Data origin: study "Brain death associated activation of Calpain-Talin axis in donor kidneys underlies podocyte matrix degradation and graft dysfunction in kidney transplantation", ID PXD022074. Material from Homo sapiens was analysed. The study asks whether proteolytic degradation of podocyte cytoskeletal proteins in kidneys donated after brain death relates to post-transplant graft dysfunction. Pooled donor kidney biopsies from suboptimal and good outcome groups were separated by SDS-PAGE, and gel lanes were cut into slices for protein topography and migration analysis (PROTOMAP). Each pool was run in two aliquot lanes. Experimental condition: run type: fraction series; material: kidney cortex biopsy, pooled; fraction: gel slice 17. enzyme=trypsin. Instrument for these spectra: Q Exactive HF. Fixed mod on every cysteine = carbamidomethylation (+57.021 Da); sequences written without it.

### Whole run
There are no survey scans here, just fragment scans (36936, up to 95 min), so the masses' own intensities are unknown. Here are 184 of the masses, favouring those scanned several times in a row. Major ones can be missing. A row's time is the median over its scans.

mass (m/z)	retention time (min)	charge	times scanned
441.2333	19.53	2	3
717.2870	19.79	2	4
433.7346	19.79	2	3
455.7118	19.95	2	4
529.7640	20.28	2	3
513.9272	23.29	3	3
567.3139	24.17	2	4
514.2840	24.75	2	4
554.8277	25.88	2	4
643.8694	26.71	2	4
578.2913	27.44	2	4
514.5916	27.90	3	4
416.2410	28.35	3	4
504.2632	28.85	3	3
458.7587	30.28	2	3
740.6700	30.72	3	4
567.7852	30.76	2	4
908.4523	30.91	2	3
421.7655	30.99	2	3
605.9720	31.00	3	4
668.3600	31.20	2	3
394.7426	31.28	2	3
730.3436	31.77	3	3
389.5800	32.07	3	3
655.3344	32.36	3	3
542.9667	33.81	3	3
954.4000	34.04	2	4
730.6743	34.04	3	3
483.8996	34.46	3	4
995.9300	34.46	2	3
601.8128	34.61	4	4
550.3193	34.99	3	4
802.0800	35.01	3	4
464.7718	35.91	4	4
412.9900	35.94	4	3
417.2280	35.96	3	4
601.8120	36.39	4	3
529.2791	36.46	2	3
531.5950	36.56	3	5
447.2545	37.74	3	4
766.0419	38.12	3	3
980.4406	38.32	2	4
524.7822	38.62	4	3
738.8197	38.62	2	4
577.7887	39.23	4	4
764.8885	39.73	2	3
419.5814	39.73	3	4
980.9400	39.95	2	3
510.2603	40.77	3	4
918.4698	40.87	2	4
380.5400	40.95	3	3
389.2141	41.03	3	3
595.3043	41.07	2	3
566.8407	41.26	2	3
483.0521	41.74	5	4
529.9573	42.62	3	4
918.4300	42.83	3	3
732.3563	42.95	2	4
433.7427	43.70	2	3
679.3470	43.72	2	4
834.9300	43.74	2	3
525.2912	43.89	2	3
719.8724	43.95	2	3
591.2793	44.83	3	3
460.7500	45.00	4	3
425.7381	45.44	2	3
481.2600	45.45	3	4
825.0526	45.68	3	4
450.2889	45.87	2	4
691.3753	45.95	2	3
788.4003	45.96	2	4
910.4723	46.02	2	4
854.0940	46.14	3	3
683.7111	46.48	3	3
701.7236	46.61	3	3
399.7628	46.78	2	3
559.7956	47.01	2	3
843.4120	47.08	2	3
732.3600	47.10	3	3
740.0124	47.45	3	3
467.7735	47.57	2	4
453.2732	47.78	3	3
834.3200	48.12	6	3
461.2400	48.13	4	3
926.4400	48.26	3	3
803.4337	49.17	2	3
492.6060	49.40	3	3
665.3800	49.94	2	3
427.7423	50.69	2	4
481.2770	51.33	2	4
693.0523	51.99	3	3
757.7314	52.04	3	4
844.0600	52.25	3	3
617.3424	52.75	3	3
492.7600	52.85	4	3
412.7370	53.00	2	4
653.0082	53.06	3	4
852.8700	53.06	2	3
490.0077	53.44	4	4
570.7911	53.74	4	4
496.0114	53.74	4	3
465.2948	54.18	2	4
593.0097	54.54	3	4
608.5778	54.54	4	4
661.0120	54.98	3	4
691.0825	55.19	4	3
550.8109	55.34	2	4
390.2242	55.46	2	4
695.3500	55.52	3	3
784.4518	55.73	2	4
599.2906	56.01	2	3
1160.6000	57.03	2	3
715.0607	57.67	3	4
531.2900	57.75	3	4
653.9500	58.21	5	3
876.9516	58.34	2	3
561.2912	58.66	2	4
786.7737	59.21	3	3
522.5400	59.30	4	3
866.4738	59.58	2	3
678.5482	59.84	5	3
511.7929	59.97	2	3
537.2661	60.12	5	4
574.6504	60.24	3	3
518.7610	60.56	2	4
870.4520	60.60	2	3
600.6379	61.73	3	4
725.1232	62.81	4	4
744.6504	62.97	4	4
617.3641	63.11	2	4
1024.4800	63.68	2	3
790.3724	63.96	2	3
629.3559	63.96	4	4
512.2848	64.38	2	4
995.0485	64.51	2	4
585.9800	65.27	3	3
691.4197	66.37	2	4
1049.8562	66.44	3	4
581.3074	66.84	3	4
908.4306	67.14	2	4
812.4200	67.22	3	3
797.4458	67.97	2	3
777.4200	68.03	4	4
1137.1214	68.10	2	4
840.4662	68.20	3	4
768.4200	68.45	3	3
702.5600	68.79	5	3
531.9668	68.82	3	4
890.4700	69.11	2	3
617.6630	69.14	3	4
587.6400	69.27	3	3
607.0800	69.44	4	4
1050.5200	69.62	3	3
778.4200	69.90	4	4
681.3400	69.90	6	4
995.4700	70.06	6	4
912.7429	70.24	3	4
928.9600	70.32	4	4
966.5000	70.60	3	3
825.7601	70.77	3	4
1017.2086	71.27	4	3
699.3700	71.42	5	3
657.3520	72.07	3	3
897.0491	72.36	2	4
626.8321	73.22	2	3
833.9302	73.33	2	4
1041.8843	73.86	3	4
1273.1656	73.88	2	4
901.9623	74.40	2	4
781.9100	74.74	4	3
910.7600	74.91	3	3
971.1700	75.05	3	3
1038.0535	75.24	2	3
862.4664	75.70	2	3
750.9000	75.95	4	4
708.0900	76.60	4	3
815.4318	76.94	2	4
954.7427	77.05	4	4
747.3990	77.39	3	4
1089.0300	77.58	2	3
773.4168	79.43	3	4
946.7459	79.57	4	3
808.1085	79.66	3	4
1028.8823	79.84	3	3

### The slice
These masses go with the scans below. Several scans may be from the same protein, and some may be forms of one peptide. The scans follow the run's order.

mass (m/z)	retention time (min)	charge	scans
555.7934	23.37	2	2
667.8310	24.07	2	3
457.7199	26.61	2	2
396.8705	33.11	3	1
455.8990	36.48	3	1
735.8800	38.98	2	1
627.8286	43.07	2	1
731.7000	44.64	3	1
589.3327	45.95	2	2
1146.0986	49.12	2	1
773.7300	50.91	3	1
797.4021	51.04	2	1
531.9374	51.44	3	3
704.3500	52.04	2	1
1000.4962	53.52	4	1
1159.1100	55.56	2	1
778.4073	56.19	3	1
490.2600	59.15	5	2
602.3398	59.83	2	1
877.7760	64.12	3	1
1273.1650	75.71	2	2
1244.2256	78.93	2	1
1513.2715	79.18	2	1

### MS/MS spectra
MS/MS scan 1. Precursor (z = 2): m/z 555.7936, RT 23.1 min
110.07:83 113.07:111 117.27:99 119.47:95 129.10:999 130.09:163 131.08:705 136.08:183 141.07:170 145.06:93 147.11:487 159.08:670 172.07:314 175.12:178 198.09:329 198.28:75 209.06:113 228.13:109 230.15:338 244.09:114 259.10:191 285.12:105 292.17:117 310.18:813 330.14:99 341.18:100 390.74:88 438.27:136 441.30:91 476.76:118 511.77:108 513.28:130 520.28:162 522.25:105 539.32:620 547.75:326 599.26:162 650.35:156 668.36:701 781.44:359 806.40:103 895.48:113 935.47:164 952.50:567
First choice: ASGNLETKYK
Match confidence: 0.99
Peaks accounted for:
129.10 → y1-H2O
310.18 → y2
131.08 → a2
668.36 → y5
159.08 → b2
539.32 → y4
952.50 → y8
147.11 → y1
781.44 → y6
230.15 → internal TK
198.09 → b3-H2O
172.07 → internal GN
259.10 → internal SGN
136.08 → imm(Y)
141.07 → b2-H2O
935.47 → y8-NH3
130.09 → y1-NH3
520.28 → y9 2+
650.35 → y5-H2O
438.27 → y3
476.76 → y8 2+
292.17 → y2-H2O
895.48 → y7
228.13 → internal NL
511.77 → y9-NH3 2+
522.25 → internal ETKY
330.14 → b4
145.06 → internal SG

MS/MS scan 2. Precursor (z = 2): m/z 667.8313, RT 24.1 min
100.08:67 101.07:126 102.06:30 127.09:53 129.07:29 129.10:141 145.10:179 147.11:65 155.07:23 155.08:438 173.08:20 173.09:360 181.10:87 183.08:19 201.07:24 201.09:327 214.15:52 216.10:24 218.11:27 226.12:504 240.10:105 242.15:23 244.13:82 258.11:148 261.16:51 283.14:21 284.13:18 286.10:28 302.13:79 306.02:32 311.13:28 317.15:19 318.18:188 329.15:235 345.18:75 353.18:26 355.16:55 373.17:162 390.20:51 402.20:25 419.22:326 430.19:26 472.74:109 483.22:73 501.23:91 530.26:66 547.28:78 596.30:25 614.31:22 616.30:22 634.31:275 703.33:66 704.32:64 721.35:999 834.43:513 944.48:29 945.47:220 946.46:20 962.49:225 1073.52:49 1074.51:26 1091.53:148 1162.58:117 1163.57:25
First choice: ATAEQISSQTGNK
Match confidence: 0.99
Peaks accounted for:
721.35 → y7
834.43 → y8
226.12 → b3-H2O
155.08 → b2-H2O
173.09 → b2
201.09 → internal AE
419.22 → y4
634.31 → y6
329.15 → internal AEQ
962.49 → y9
945.47 → y9-NH3
318.18 → y3
145.10 → a2
373.17 → b4
258.11 → internal EQ
1091.53 → y10
129.10 → y1-H2O
101.07 → imm(Q)
1162.58 → y11
472.74 → y9-H2O 2+
240.10 → internal EQ-H2O
501.23 → b5
244.13 → b3
302.13 → internal TAE
547.28 → y5
345.18 → a4
483.22 → b5-H2O
530.26 → y5-NH3
703.33 → y7-H2O
147.11 → y1
704.32 → y7-NH3
355.16 → b4-H2O
214.15 → internal QI-CO
261.16 → y2
1073.52 → y10-H2O
102.06 → imm(E)
944.48 → y9-H2O
311.13 → internal AEQ-H2O
430.19 → internal TAEQ
1074.51 → b11
402.20 → y4-NH3
596.30 → b6-H2O
216.10 → internal SQ
242.15 → internal QI
614.31 → b6
616.30 → y6-H2O
183.08 → internal AE-H2O
284.13 → internal TAE-H2O

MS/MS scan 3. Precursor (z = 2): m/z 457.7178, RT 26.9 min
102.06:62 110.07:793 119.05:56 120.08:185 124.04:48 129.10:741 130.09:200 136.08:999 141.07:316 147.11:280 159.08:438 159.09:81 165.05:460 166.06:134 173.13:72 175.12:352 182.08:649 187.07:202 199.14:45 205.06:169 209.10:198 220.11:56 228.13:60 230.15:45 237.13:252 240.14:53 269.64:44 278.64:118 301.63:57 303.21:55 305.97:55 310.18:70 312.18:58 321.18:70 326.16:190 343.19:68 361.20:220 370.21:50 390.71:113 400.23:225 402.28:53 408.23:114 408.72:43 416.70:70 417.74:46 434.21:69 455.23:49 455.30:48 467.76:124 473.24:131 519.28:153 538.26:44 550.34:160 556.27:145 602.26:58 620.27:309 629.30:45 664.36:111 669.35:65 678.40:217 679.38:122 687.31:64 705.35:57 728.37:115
First choice: GETKGM[+15.9949]IY
Match confidence: 0.95
Peaks accounted for:
136.08 → imm(Y)
182.08 → y1
159.08 → a2
620.27 → b6
187.07 → b2
556.27 → b6-CH4SO
473.24 → b5
728.37 → y6
664.36 → y6-CH4SO
434.21 → internal TKGM[+15.9949]
669.35 → b7-CH4SO
102.06 → imm(E)
602.26 → b6-H2O
301.63 → b6-H2O 2+
455.23 → b5-H2O

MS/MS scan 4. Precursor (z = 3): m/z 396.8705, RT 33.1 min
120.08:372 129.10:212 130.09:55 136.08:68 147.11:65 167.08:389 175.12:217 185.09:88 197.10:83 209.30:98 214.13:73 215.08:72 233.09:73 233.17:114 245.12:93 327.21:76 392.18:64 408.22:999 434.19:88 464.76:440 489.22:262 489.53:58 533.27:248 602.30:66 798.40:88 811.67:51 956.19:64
First choice: EMIGRIPCGR
Match confidence: 0.99
Peaks accounted for:
408.22 → y7 2+
464.76 → y8 2+
489.22 → y4
175.12 → y1
245.12 → y4 2+
798.40 → y7-NH3
327.21 → internal IGR
214.13 → y2-H2O
233.09 → a2
602.30 → y5
392.18 → y3

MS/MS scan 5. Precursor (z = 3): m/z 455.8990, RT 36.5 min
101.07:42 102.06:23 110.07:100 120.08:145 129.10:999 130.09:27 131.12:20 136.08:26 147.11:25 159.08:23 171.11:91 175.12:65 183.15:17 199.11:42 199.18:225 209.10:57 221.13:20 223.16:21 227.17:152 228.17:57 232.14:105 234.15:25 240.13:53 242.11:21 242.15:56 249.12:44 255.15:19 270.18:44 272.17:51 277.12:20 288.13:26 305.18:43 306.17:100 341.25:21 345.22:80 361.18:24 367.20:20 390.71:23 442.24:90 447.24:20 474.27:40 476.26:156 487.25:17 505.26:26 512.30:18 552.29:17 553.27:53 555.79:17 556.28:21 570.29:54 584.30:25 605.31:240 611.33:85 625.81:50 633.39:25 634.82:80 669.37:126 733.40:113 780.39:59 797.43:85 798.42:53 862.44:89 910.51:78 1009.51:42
First choice: PTGTFEKEMIGR
Match confidence: 0.99
Peaks accounted for:
605.31 → y5
476.26 → y4
120.08 → imm(F)
733.40 → y6
232.14 → y2
171.11 → a2
862.44 → y7
634.82 → y11 2+
345.22 → y3
175.12 → y1
625.81 → y11-H2O 2+
1009.51 → y8
199.11 → b2
505.26 → y8 2+
584.30 → y10 2+
102.06 → imm(E)
556.28 → y9 2+ 13C
367.20 → y6 2+
555.79 → y9 2+

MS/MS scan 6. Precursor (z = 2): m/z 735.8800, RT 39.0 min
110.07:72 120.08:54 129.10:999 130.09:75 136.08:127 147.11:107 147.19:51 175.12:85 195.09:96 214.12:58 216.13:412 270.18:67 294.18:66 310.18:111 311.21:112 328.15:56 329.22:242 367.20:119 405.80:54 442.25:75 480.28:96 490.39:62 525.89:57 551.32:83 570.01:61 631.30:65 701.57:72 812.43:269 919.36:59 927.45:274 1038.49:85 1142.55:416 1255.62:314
First choice: SKLSQN[+0.9840]NFALGYK
Match confidence: 0.98
Peaks accounted for:
129.10 → y1-H2O
1142.55 → y10
216.13 → b2
1255.62 → y11
927.45 → y8
812.43 → y7
329.22 → b3
136.08 → imm(Y)
367.20 → y3
311.21 → b3-H2O
310.18 → y2
147.11 → y1
480.28 → y4
1038.49 → y9-NH3
551.32 → y5
130.09 → y1-NH3
120.08 → imm(F)

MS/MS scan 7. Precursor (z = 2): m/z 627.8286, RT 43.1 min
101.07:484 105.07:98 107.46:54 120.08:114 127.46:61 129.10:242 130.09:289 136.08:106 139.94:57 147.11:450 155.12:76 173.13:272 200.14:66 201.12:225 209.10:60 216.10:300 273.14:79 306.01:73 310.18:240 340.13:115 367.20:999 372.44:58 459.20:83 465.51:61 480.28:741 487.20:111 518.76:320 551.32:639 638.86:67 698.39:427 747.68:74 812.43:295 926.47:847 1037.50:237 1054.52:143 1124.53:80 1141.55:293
Compared with scan 6, the neutral mass is about 216.10 Da lighter. Recurring here: scan 6's y1, y2, y3, y4, y5 and y7.
First choice: LSQNNFALGYK
Match confidence: 0.99
Peaks accounted for:
367.20 → y3
926.47 → y8
480.28 → y4
551.32 → y5
101.07 → imm(Q)
147.11 → y1
698.39 → y6
216.10 → internal SQ
812.43 → y7
1141.55 → y10
130.09 → y1-NH3
173.13 → a2
129.10 → y1-H2O
310.18 → y2
1037.50 → y9-NH3
201.12 → b2
1054.52 → y9
120.08 → imm(F)
136.08 → imm(Y)
1124.53 → y10-NH3

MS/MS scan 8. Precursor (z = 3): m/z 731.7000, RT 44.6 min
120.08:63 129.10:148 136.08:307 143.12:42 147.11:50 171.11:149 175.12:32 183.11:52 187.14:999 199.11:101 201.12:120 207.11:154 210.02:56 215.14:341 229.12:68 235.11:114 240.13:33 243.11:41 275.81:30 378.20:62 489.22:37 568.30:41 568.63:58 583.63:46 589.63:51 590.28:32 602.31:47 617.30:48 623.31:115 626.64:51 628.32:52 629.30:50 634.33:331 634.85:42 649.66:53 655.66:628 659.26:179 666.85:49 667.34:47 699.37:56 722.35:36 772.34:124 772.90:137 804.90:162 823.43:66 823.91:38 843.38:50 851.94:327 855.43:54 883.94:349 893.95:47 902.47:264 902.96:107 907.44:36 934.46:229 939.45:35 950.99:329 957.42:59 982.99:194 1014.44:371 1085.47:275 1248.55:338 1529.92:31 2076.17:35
Against scan 4, the neutral mass is about 1004.49 Da heavier. Shared peaks include that scan's y1, y4 and y5.
First choice: LDPTGTFEKEM[+15.9949]IGRIPCGR
Match confidence: 0.99
Peaks accounted for:
655.66 → y17 3+
883.94 → y15 2+
1248.55 → b11-NH3
950.99 → y17-CH4SO 2+
851.94 → y15-CH4SO 2+
902.47 → y16-CH4SO 2+
934.46 → y16 2+
982.99 → y17 2+
804.90 → y13 2+
772.90 → y13-CH4SO 2+
201.12 → a2
623.31 → y16 3+
229.12 → b2
823.43 → y14-CH4SO 2+
120.08 → imm(F)
855.43 → y14 2+
843.38 → b8-H2O
666.85 → y11 2+
602.31 → y5
634.85 → y11-CH4SO 2+
489.22 → y4
175.12 → y1

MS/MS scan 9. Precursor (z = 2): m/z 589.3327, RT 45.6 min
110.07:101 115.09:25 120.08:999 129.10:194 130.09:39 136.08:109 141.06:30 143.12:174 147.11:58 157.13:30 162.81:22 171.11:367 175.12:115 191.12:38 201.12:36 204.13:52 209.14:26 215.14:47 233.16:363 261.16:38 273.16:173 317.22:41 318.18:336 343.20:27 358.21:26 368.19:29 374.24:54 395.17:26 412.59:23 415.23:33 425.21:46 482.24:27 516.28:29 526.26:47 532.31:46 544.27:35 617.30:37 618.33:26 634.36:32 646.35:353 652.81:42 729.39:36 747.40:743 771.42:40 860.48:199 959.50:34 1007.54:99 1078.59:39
First choice: VAFITGGGTGLGK
Match confidence: 0.99
Peaks accounted for:
120.08 → imm(F)
747.40 → y9
171.11 → b2
233.16 → internal FI-CO
646.35 → b7
318.18 → b3
860.48 → y10
129.10 → y1-H2O
143.12 → a2
1007.54 → y11
147.11 → y1
374.24 → y4
204.13 → y2
215.14 → internal IT
532.31 → b5
317.22 → y3
130.09 → y1-NH3
1078.59 → y12
261.16 → internal FI
729.39 → y9-H2O

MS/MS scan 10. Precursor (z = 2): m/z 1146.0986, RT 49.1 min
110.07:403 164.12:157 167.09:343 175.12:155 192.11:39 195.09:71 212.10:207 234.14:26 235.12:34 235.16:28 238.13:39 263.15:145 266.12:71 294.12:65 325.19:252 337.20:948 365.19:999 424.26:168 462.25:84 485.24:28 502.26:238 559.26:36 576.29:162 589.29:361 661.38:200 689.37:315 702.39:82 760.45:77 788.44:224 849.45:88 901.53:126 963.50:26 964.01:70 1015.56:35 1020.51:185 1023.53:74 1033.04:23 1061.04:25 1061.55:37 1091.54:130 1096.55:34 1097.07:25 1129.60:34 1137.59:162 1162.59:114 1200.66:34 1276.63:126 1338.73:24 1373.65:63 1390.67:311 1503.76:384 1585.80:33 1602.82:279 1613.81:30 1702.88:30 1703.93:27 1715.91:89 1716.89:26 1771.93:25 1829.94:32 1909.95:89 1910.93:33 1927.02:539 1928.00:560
First choice: VAGHPNIVINNAAGNFISPTER
Match confidence: 0.99
Peaks accounted for:
365.19 → b4
337.20 → a4
1927.02 → y18
110.07 → imm(H)
1503.76 → y14
589.29 → y5
167.09 → internal GH-CO
689.37 → b7
1390.67 → y13
1602.82 → y15
325.19 → internal PNI
502.26 → y4
788.44 → b8
212.10 → internal PN
661.38 → a7
1020.51 → y9
424.26 → internal PNIV
1137.59 → precursor-NH3 2+
576.29 → b6
175.12 → y1
1091.54 → y10
1276.63 → y12
901.53 → b9
1162.59 → y11
1909.95 → y18-NH3
1715.91 → y16
849.45 → y7
462.25 → b5
702.39 → y6
760.45 → a8
1023.53 → y19-H2O 2+
266.12 → internal AGH
195.09 → internal GH
964.01 → y18 2+
1373.65 → y13-NH3
559.26 → b6-NH3
1015.56 → b10
235.12 → internal HP
1200.66 → b12
1129.60 → b11
1096.55 → y21 2+
1585.80 → y15-NH3
1829.94 → y17
1702.88 → b17
485.24 → y4-NH3
963.50 → y8
1771.93 → b18-H2O
1061.04 → y20 2+

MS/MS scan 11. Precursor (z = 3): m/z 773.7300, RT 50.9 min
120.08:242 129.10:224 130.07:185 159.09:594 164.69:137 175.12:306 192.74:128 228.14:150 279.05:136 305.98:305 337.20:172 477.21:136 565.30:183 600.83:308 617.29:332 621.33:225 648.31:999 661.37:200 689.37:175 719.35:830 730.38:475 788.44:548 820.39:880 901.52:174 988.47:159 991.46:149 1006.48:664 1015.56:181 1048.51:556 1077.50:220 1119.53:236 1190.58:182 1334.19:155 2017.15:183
Against scan 10, the neutral mass is about 27.99 Da heavier. The peaks in common include that scan's b7, b8, b9, b10 and y1. Shifted by that mass: scan 10's y5 to 617.29, y6 to 730.38, y9 to 1048.51, y10 to 1119.53, y11 to 1190.58.
First choice: VAGHPNIVINNAAGNFIS[+27.9949]PTER
Match confidence: 0.50
Runners-up: VAGHPNIVINNAAGNFISPT[+27.9949]ER (0.35)
Same sequence; the site is what is uncertain.
Peaks accounted for (top candidate):
1048.51 → y9
788.44 → b8
730.38 → y6
617.29 → y5
600.83 → b12 2+
175.12 → y1
120.08 → imm(F)
1119.53 → y10
565.30 → b11 2+
1190.58 → y11
1015.56 → b10
689.37 → b7
901.52 → b9
228.14 → b3

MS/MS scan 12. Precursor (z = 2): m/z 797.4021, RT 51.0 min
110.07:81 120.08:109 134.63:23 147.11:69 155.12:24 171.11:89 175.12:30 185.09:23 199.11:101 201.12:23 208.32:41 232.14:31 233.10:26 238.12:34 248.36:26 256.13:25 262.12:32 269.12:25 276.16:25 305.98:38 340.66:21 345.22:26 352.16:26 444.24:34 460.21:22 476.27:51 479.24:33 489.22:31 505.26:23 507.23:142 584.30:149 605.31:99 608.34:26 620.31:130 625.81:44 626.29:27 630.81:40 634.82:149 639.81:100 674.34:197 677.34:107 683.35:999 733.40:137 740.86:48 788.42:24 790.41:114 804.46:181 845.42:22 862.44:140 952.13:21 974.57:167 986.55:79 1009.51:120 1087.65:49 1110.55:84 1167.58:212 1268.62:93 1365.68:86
Compared with scan 5, this peptide measures about 228.11 Da heavier. Recurring here: that scan's y4, y5, y6, y7, y8, y8 2+, y10 2+ and y11 2+.
First choice: LDPTGTFEKEMIGR
Match confidence: 0.99
Peaks accounted for:
683.35 → y12 2+
1167.58 → y10
674.34 → y12-H2O 2+
584.30 → y10 2+
634.82 → y11 2+
862.44 → y7
733.40 → y6
1009.51 → y8
120.08 → imm(F)
199.11 → internal PT
605.31 → y5
1268.62 → y11
171.11 → internal IG
1365.68 → y12
1110.55 → y9
476.27 → y4
740.86 → y13 2+
625.81 → y11-H2O 2+
238.12 → internal PTG-H2O
232.14 → y2
175.12 → y1
626.29 → y11-NH3 2+
345.22 → y3
256.13 → internal PTG
201.12 → a2
505.26 → y8 2+
845.42 → y7-NH3

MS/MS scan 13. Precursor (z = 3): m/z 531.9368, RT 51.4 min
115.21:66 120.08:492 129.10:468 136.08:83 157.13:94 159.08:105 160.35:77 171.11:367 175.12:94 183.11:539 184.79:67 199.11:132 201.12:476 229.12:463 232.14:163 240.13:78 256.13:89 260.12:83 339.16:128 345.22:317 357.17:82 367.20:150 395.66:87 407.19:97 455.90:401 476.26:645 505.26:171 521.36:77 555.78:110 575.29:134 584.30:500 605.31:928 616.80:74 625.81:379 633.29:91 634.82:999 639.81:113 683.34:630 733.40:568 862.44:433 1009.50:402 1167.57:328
The same neutral mass as scan 12, at another charge and at about the same time. Shared peaks include that scan's y6, y7, y8, y8 2+, y10, y10 2+, y11 2+ and y12 2+.
First choice: LDPTGTFEKEMIGR
Match confidence: 0.99
Peaks accounted for:
634.82 → y11 2+
605.31 → y5
476.26 → y4
683.34 → y12 2+
733.40 → y6
584.30 → y10 2+
120.08 → imm(F)
201.12 → a2
229.12 → b2
862.44 → y7
1009.50 → y8
455.90 → y12 3+
625.81 → y11-H2O 2+
171.11 → internal IG
1167.57 → y10
345.22 → y3
505.26 → y8 2+
232.14 → y2
367.20 → y6 2+
575.29 → y10-H2O 2+
199.11 → internal PT
555.78 → y9 2+
159.08 → internal TG
407.19 → internal TGTF
175.12 → y1
633.29 → internal PTGTFE
256.13 → internal PTG
260.12 → internal TGT
357.17 → internal PTGT

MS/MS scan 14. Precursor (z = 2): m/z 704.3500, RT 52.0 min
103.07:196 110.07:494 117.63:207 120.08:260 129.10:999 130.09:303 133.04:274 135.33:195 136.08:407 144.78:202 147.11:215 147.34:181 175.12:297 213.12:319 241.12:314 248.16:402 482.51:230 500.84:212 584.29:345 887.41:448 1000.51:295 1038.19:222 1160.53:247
First choice: [+26.0157]-VDVFREDLCTK
Match confidence: 0.85
Peaks accounted for:
129.10 → y1-H2O
887.41 → b7
248.16 → y2
584.29 → y9 2+
213.12 → a2
241.12 → b2
130.09 → y1-NH3
1000.51 → b8
133.04 → imm(C(cam))
120.08 → imm(F)
1160.53 → b9
147.11 → y1

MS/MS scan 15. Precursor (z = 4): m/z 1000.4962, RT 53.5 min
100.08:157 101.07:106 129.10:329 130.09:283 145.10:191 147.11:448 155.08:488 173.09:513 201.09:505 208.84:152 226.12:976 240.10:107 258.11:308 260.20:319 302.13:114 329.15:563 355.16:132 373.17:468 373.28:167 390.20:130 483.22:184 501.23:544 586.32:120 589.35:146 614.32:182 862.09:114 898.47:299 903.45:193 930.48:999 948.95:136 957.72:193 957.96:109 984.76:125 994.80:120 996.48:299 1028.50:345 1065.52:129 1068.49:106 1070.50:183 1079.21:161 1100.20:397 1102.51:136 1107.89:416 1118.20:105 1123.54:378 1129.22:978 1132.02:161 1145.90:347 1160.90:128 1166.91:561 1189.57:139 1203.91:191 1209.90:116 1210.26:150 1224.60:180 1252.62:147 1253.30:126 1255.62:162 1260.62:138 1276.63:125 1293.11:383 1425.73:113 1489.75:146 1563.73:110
Against scan 2, this peptide measures about 2664.31 Da heavier. Shared peaks include scan 2's b2, b4, b5, b6 and y1.
First choice: ATAEQISSQTGNKVHAIQCDVRDPDM[+15.9949]VQNTVSELIK
Match confidence: 0.90
Peaks accounted for:
930.48 → y16 2+
1129.22 → y30 3+
226.12 → b3-H2O
329.15 → internal AEQ
1166.91 → y31 3+
501.23 → b5
173.09 → b2
201.09 → internal AE
155.08 → b2-H2O
373.17 → b4
147.11 → y1
1100.20 → y29 3+
1123.54 → y19-NH3 2+
1028.50 → y27 3+
129.10 → y1-H2O
260.20 → y2
258.11 → internal EQ
130.09 → y1-NH3
145.10 → a2
483.22 → b5-H2O
1070.50 → b20 2+
614.32 → b6
373.28 → y3
1255.62 → b23 2+
1132.02 → y19 2+
1252.62 → y33 3+
589.35 → y5
1489.75 → y13
1189.57 → b22-NH3 2+
355.16 → b4-H2O
586.32 → a6
862.09 → y22 3+
302.13 → internal TAE
240.10 → internal EQ-H2O
101.07 → imm(Q)

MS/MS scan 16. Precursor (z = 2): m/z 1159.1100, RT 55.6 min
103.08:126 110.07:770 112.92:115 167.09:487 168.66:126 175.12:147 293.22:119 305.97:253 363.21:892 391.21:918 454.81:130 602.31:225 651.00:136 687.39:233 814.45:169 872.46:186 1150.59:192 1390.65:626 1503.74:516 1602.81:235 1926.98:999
First choice: [+26.0157]-VAGHPNIVINNAAGNFISPTER
Match confidence: 0.35
Peaks accounted for:
1926.98 → y18
391.21 → b4
363.21 → a4
110.07 → imm(H)
1390.65 → y13
1503.74 → y14
1602.81 → y15
602.31 → b6
1150.59 → precursor-NH3 2+
814.45 → b8
175.12 → y1

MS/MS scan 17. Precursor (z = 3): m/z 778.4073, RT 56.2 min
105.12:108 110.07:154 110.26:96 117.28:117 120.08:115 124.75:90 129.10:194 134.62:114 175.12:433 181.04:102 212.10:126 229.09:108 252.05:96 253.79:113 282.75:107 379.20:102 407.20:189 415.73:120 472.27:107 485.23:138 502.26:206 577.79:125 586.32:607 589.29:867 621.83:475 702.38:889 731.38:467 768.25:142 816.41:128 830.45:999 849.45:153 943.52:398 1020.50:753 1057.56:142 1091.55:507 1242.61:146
Against scan 10, the neutral mass is about 42.02 Da heavier. Recurring here: that scan's y1, y4, y5, y6, y7, y9 and y10. Shifted by that mass: that scan's b4 to 407.20, b7 to 731.38, b8 to 830.45, b9 to 943.52, b10 to 1057.56.
First choice: [+42.0106]-VAGHPNIVINNAAGNFISPTER
Match confidence: 0.55
Peaks accounted for:
830.45 → b8
702.38 → y6
589.29 → y5
1020.50 → y9
586.32 → b11 2+
1091.55 → y10
621.83 → b12 2+
731.38 → b7
175.12 → y1
943.52 → b9
502.26 → y4
407.20 → b4
110.07 → imm(H)
849.45 → y7
1057.56 → b10
485.23 → y4-NH3
816.41 → b16 2+
212.10 → internal PN
577.79 → b11-NH3 2+
415.73 → b8 2+
120.08 → imm(F)
229.09 → internal NN
472.27 → b9 2+

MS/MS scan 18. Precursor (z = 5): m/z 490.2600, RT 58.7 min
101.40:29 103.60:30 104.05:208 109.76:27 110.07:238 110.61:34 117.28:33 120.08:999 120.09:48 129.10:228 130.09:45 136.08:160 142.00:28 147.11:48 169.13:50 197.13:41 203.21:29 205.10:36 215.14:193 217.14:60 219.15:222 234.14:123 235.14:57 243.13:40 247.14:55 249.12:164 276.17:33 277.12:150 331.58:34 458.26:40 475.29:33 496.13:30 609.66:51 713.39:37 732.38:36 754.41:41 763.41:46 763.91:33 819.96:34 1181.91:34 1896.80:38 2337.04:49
First choice: VFELMTSLHTKLEGFHTQISK picked at isotope +1
Match confidence: 0.90
Peaks accounted for:
120.08 → imm(F)
110.07 → imm(H)
129.10 → y1-H2O
219.15 → a2
104.05 → imm(M)
215.14 → internal EL-CO
249.12 → internal FE-CO
277.12 → internal FE
234.14 → y2
247.14 → b2
609.66 → y16 3+
147.11 → y1
763.41 → y13 2+
130.09 → y1-NH3
754.41 → y13-H2O 2+
458.26 → y4-NH3
243.13 → internal EL
713.39 → y6
819.96 → y14 2+
475.29 → y4

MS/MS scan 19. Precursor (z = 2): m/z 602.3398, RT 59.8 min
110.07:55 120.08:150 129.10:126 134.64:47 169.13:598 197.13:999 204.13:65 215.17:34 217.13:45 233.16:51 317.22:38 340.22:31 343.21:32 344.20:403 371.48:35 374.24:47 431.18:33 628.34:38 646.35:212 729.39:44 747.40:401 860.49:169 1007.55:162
Compared with scan 9, this peptide measures about 26.01 Da heavier. Shared peaks include scan 9's y2, y3, y4, y9, y10 and y11. Shifted by that mass: scan 9's b2 to 197.13, b3 to 344.20.
First choice: [+26.0157]-VAFITGGGTGLGK
Match confidence: 0.85
Peaks accounted for:
197.13 → b2
169.13 → a2
344.20 → b3
747.40 → y9
646.35 → y8
860.49 → y10
1007.55 → y11
120.08 → imm(F)
129.10 → y1-H2O
204.13 → y2
374.24 → y4
729.39 → b8
317.22 → y3
628.34 → y8-H2O

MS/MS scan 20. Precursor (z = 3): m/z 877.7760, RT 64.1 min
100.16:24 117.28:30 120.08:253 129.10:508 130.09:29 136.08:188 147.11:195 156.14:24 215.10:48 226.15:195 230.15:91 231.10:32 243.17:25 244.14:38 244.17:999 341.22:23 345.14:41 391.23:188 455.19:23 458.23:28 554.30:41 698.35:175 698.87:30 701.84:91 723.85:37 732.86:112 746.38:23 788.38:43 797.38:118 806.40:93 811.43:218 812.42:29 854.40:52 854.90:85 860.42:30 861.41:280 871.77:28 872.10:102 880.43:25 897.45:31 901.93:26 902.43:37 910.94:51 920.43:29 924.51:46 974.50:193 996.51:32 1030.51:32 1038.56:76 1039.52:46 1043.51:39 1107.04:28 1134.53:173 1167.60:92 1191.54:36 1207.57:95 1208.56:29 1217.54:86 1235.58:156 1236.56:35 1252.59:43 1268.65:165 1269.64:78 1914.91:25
First choice: VDVFREDLCTKTENLLGSYFPK
Match confidence: 0.99
Peaks accounted for:
244.17 → y2
129.10 → y1-H2O
861.41 → b7
120.08 → imm(F)
811.43 → y7
147.11 → y1
226.15 → y2-H2O
974.50 → b8
391.23 → y3
136.08 → imm(Y)
698.35 → y6
1134.53 → b9
1268.65 → y11
1235.58 → b10
797.38 → b13 2+
732.86 → b12 2+
872.10 → precursor-NH3 3+
1167.60 → y10
230.15 → internal TK
854.90 → b14 2+ 13C
1038.56 → y9
854.40 → b14 2+
910.94 → b15 2+
215.10 → b2
924.51 → y8
1039.52 → b18 2+
788.38 → b13-H2O 2+
554.30 → y4
345.14 → internal TEN
902.43 → b15-NH3 2+
723.85 → b12-H2O 2+
231.10 → internal TE
1030.51 → b18-H2O 2+
698.87 → y12 2+
130.09 → y1-NH3
871.77 → precursor-H2O 3+
901.93 → b15-H2O 2+
746.38 → b6
455.19 → internal GSYF
341.22 → internal NLL

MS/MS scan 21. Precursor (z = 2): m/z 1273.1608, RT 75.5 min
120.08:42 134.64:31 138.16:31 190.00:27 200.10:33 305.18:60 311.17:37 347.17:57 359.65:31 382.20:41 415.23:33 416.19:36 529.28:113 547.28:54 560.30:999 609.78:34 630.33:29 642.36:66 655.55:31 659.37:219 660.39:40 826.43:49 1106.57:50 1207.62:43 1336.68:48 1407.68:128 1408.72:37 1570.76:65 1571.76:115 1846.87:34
First choice: GAAFLSITTIYAETGSGFVVPSASAK
Match confidence: 0.90
Peaks accounted for:
560.30 → y6
659.37 → y7
1571.76 → y16 13C
529.28 → b6-H2O
642.36 → b7-H2O
1570.76 → y16
305.18 → y3
347.17 → b4
547.28 → b6
1106.57 → y12
1336.68 → y14
1207.62 → y13
120.08 → imm(F)
200.10 → b3

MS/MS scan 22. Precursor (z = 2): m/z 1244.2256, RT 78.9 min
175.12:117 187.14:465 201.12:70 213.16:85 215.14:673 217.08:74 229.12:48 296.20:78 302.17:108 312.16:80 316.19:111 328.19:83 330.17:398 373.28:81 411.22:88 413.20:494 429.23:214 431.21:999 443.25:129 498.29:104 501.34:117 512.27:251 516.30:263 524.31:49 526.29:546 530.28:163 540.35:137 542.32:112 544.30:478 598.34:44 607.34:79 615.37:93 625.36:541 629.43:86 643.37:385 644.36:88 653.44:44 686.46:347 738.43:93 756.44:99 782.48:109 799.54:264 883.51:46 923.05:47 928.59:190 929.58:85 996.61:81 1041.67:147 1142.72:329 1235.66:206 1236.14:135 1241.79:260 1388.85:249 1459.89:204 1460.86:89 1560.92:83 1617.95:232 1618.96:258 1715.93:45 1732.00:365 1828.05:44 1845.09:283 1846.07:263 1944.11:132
First choice: TITDIVLNGTAFVTLEIGKQLIK
Match confidence: 0.99
Peaks accounted for:
431.21 → b4
215.14 → b2
526.29 → b5-H2O
625.36 → b6-H2O
413.20 → b4-H2O
544.30 → b5
187.14 → a2
330.17 → internal ITD
643.37 → b6
1732.00 → y16
686.46 → y6
1142.72 → y10
1845.09 → y17
799.54 → y7
516.30 → a5
1241.79 → y11
1388.85 → y12
1617.95 → y15
429.23 → internal TDIV
1459.89 → y13
928.59 → y8
1041.67 → y9
443.25 → internal ITDI
501.34 → y4
316.19 → b3
756.44 → b7
615.37 → a6
738.43 → b7-H2O
629.43 → y5
213.16 → internal IV
328.19 → internal DIV
1560.92 → y14
373.28 → y3
312.16 → internal ITD-H2O
217.08 → internal TD
201.12 → internal VT
229.12 → internal DI
923.05 → y17 2+
1828.05 → y17-NH3

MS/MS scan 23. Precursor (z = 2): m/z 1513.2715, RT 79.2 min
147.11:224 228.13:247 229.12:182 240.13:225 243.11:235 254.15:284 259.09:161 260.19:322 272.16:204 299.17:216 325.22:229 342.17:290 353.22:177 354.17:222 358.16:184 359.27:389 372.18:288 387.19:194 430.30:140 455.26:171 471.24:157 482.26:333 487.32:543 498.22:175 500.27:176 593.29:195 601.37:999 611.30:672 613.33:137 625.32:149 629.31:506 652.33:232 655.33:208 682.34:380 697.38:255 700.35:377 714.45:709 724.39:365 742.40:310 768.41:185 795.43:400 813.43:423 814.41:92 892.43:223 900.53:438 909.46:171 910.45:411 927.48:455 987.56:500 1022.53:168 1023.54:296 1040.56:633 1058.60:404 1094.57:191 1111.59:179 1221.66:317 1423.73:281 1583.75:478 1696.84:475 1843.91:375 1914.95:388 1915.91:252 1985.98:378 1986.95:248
First choice: LGTVEELANLAAFLCSDYASWINGAVIK
Match confidence: 0.99
Peaks accounted for:
601.37 → y6
714.45 → y7
611.30 → b6-H2O
1040.56 → b10
487.32 → y5
629.31 → b6
987.56 → y9
1583.75 → y14
1696.84 → y15
927.48 → b9
900.53 → y8
813.43 → b8
910.45 → b9-NH3
1058.60 → y10
795.43 → b8-H2O
359.27 → y3
1914.95 → y17
1985.98 → y18
1843.91 → y16
724.39 → b7-H2O
482.26 → b5-H2O
260.19 → y2
1221.66 → y11
742.40 → b7
1023.54 → b10-NH3
372.18 → internal EEL
254.15 → b3-H2O
1423.73 → y13
228.13 → internal NL
243.11 → internal NGA
147.11 → y1
354.17 → internal EEL-H2O
299.17 → internal LAN
272.16 → b3
387.19 → internal GTVE
1094.57 → b11-NH3
358.16 → internal VEE
229.12 → internal VE
1111.59 → b11
353.22 → b4-H2O
500.27 → b5
909.46 → b9-H2O
259.09 → internal EE
471.24 → internal VEEL
430.30 → y4

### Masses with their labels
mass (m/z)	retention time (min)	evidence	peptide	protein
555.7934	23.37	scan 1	ASGNLETKYK	VDAC3
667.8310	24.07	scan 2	ATAEQISSQTGNK	DECR1
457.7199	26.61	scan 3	GETKGM[+15.9949]IY	PSME1
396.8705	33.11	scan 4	EMIGRIPCGR	DECR1
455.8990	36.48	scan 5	PTGTFEKEMIGR	DECR1
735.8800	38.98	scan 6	SKLSQN[+0.9840]NFALGYK	VDAC3
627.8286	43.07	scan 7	LSQNNFALGYK	VDAC3
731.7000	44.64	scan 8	LDPTGTFEKEM[+15.9949]IGRIPCGR	DECR1
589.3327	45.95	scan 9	VAFITGGGTGLGK	DECR1
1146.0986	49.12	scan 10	VAGHPNIVINNAAGNFISPTER	DECR1
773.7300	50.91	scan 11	VAGHPNIVINNAAGNFIS[+27.9949]PTER (site uncertain)	DECR1
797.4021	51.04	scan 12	LDPTGTFEKEMIGR	DECR1
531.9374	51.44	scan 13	LDPTGTFEKEMIGR	DECR1
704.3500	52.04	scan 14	[+26.0157]-VDVFREDLCTK	PSME1
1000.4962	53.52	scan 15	ATAEQISSQTGNKVHAIQCDVRDPDM[+15.9949]VQNTVSELIK	DECR1
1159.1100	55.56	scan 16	[+26.0157]-VAGHPNIVINNAAGNFISPTER (only a guess)	DECR1, if the peptide is right
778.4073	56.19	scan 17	[+42.0106]-VAGHPNIVINNAAGNFISPTER (uncertain)	DECR1, if the peptide is right
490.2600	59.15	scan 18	VFELMTSLHTKLEGFHTQISK picked at isotope +1	PSME1
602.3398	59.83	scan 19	[+26.0157]-VAFITGGGTGLGK	DECR1
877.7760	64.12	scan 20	VDVFREDLCTKTENLLGSYFPK	PSME1
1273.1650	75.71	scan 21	GAAFLSITTIYAETGSGFVVPSASAK	DECR1
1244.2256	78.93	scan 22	TITDIVLNGTAFVTLEIGKQLIK	DECR1
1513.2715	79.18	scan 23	LGTVEELANLAAFLCSDYASWINGAVIK	DECR1

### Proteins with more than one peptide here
- Scans 1, 6 and 7: 3 peptides of Non-selective voltage-gated ion channel VDAC3 (VDAC3, Q9Y277). These scans cover residues 54-63 and 162-174 of its 283 residues.
- Scans 2, 4, 5, 8, 9, 10, 11, 12, 13, 15, 19, 21, 22 and 23: 11 peptides of 2,4-dienoyl-CoA reductase [(3E)-enoyl-CoA-producing], mitochondrial (DECR1, Q16698). These scans cover residues 61-73, 98-155, 163-185, 189-214 and 252-298 of its 335 residues. Scans 16 and 17 may belong here too.
- Scans 3, 14, 18 and 20: 4 peptides of Proteasome activator complex subunit 1 (PSME1, Q06323). These scans cover residues 14-35, 156-176 and 242-249 of its 249 residues.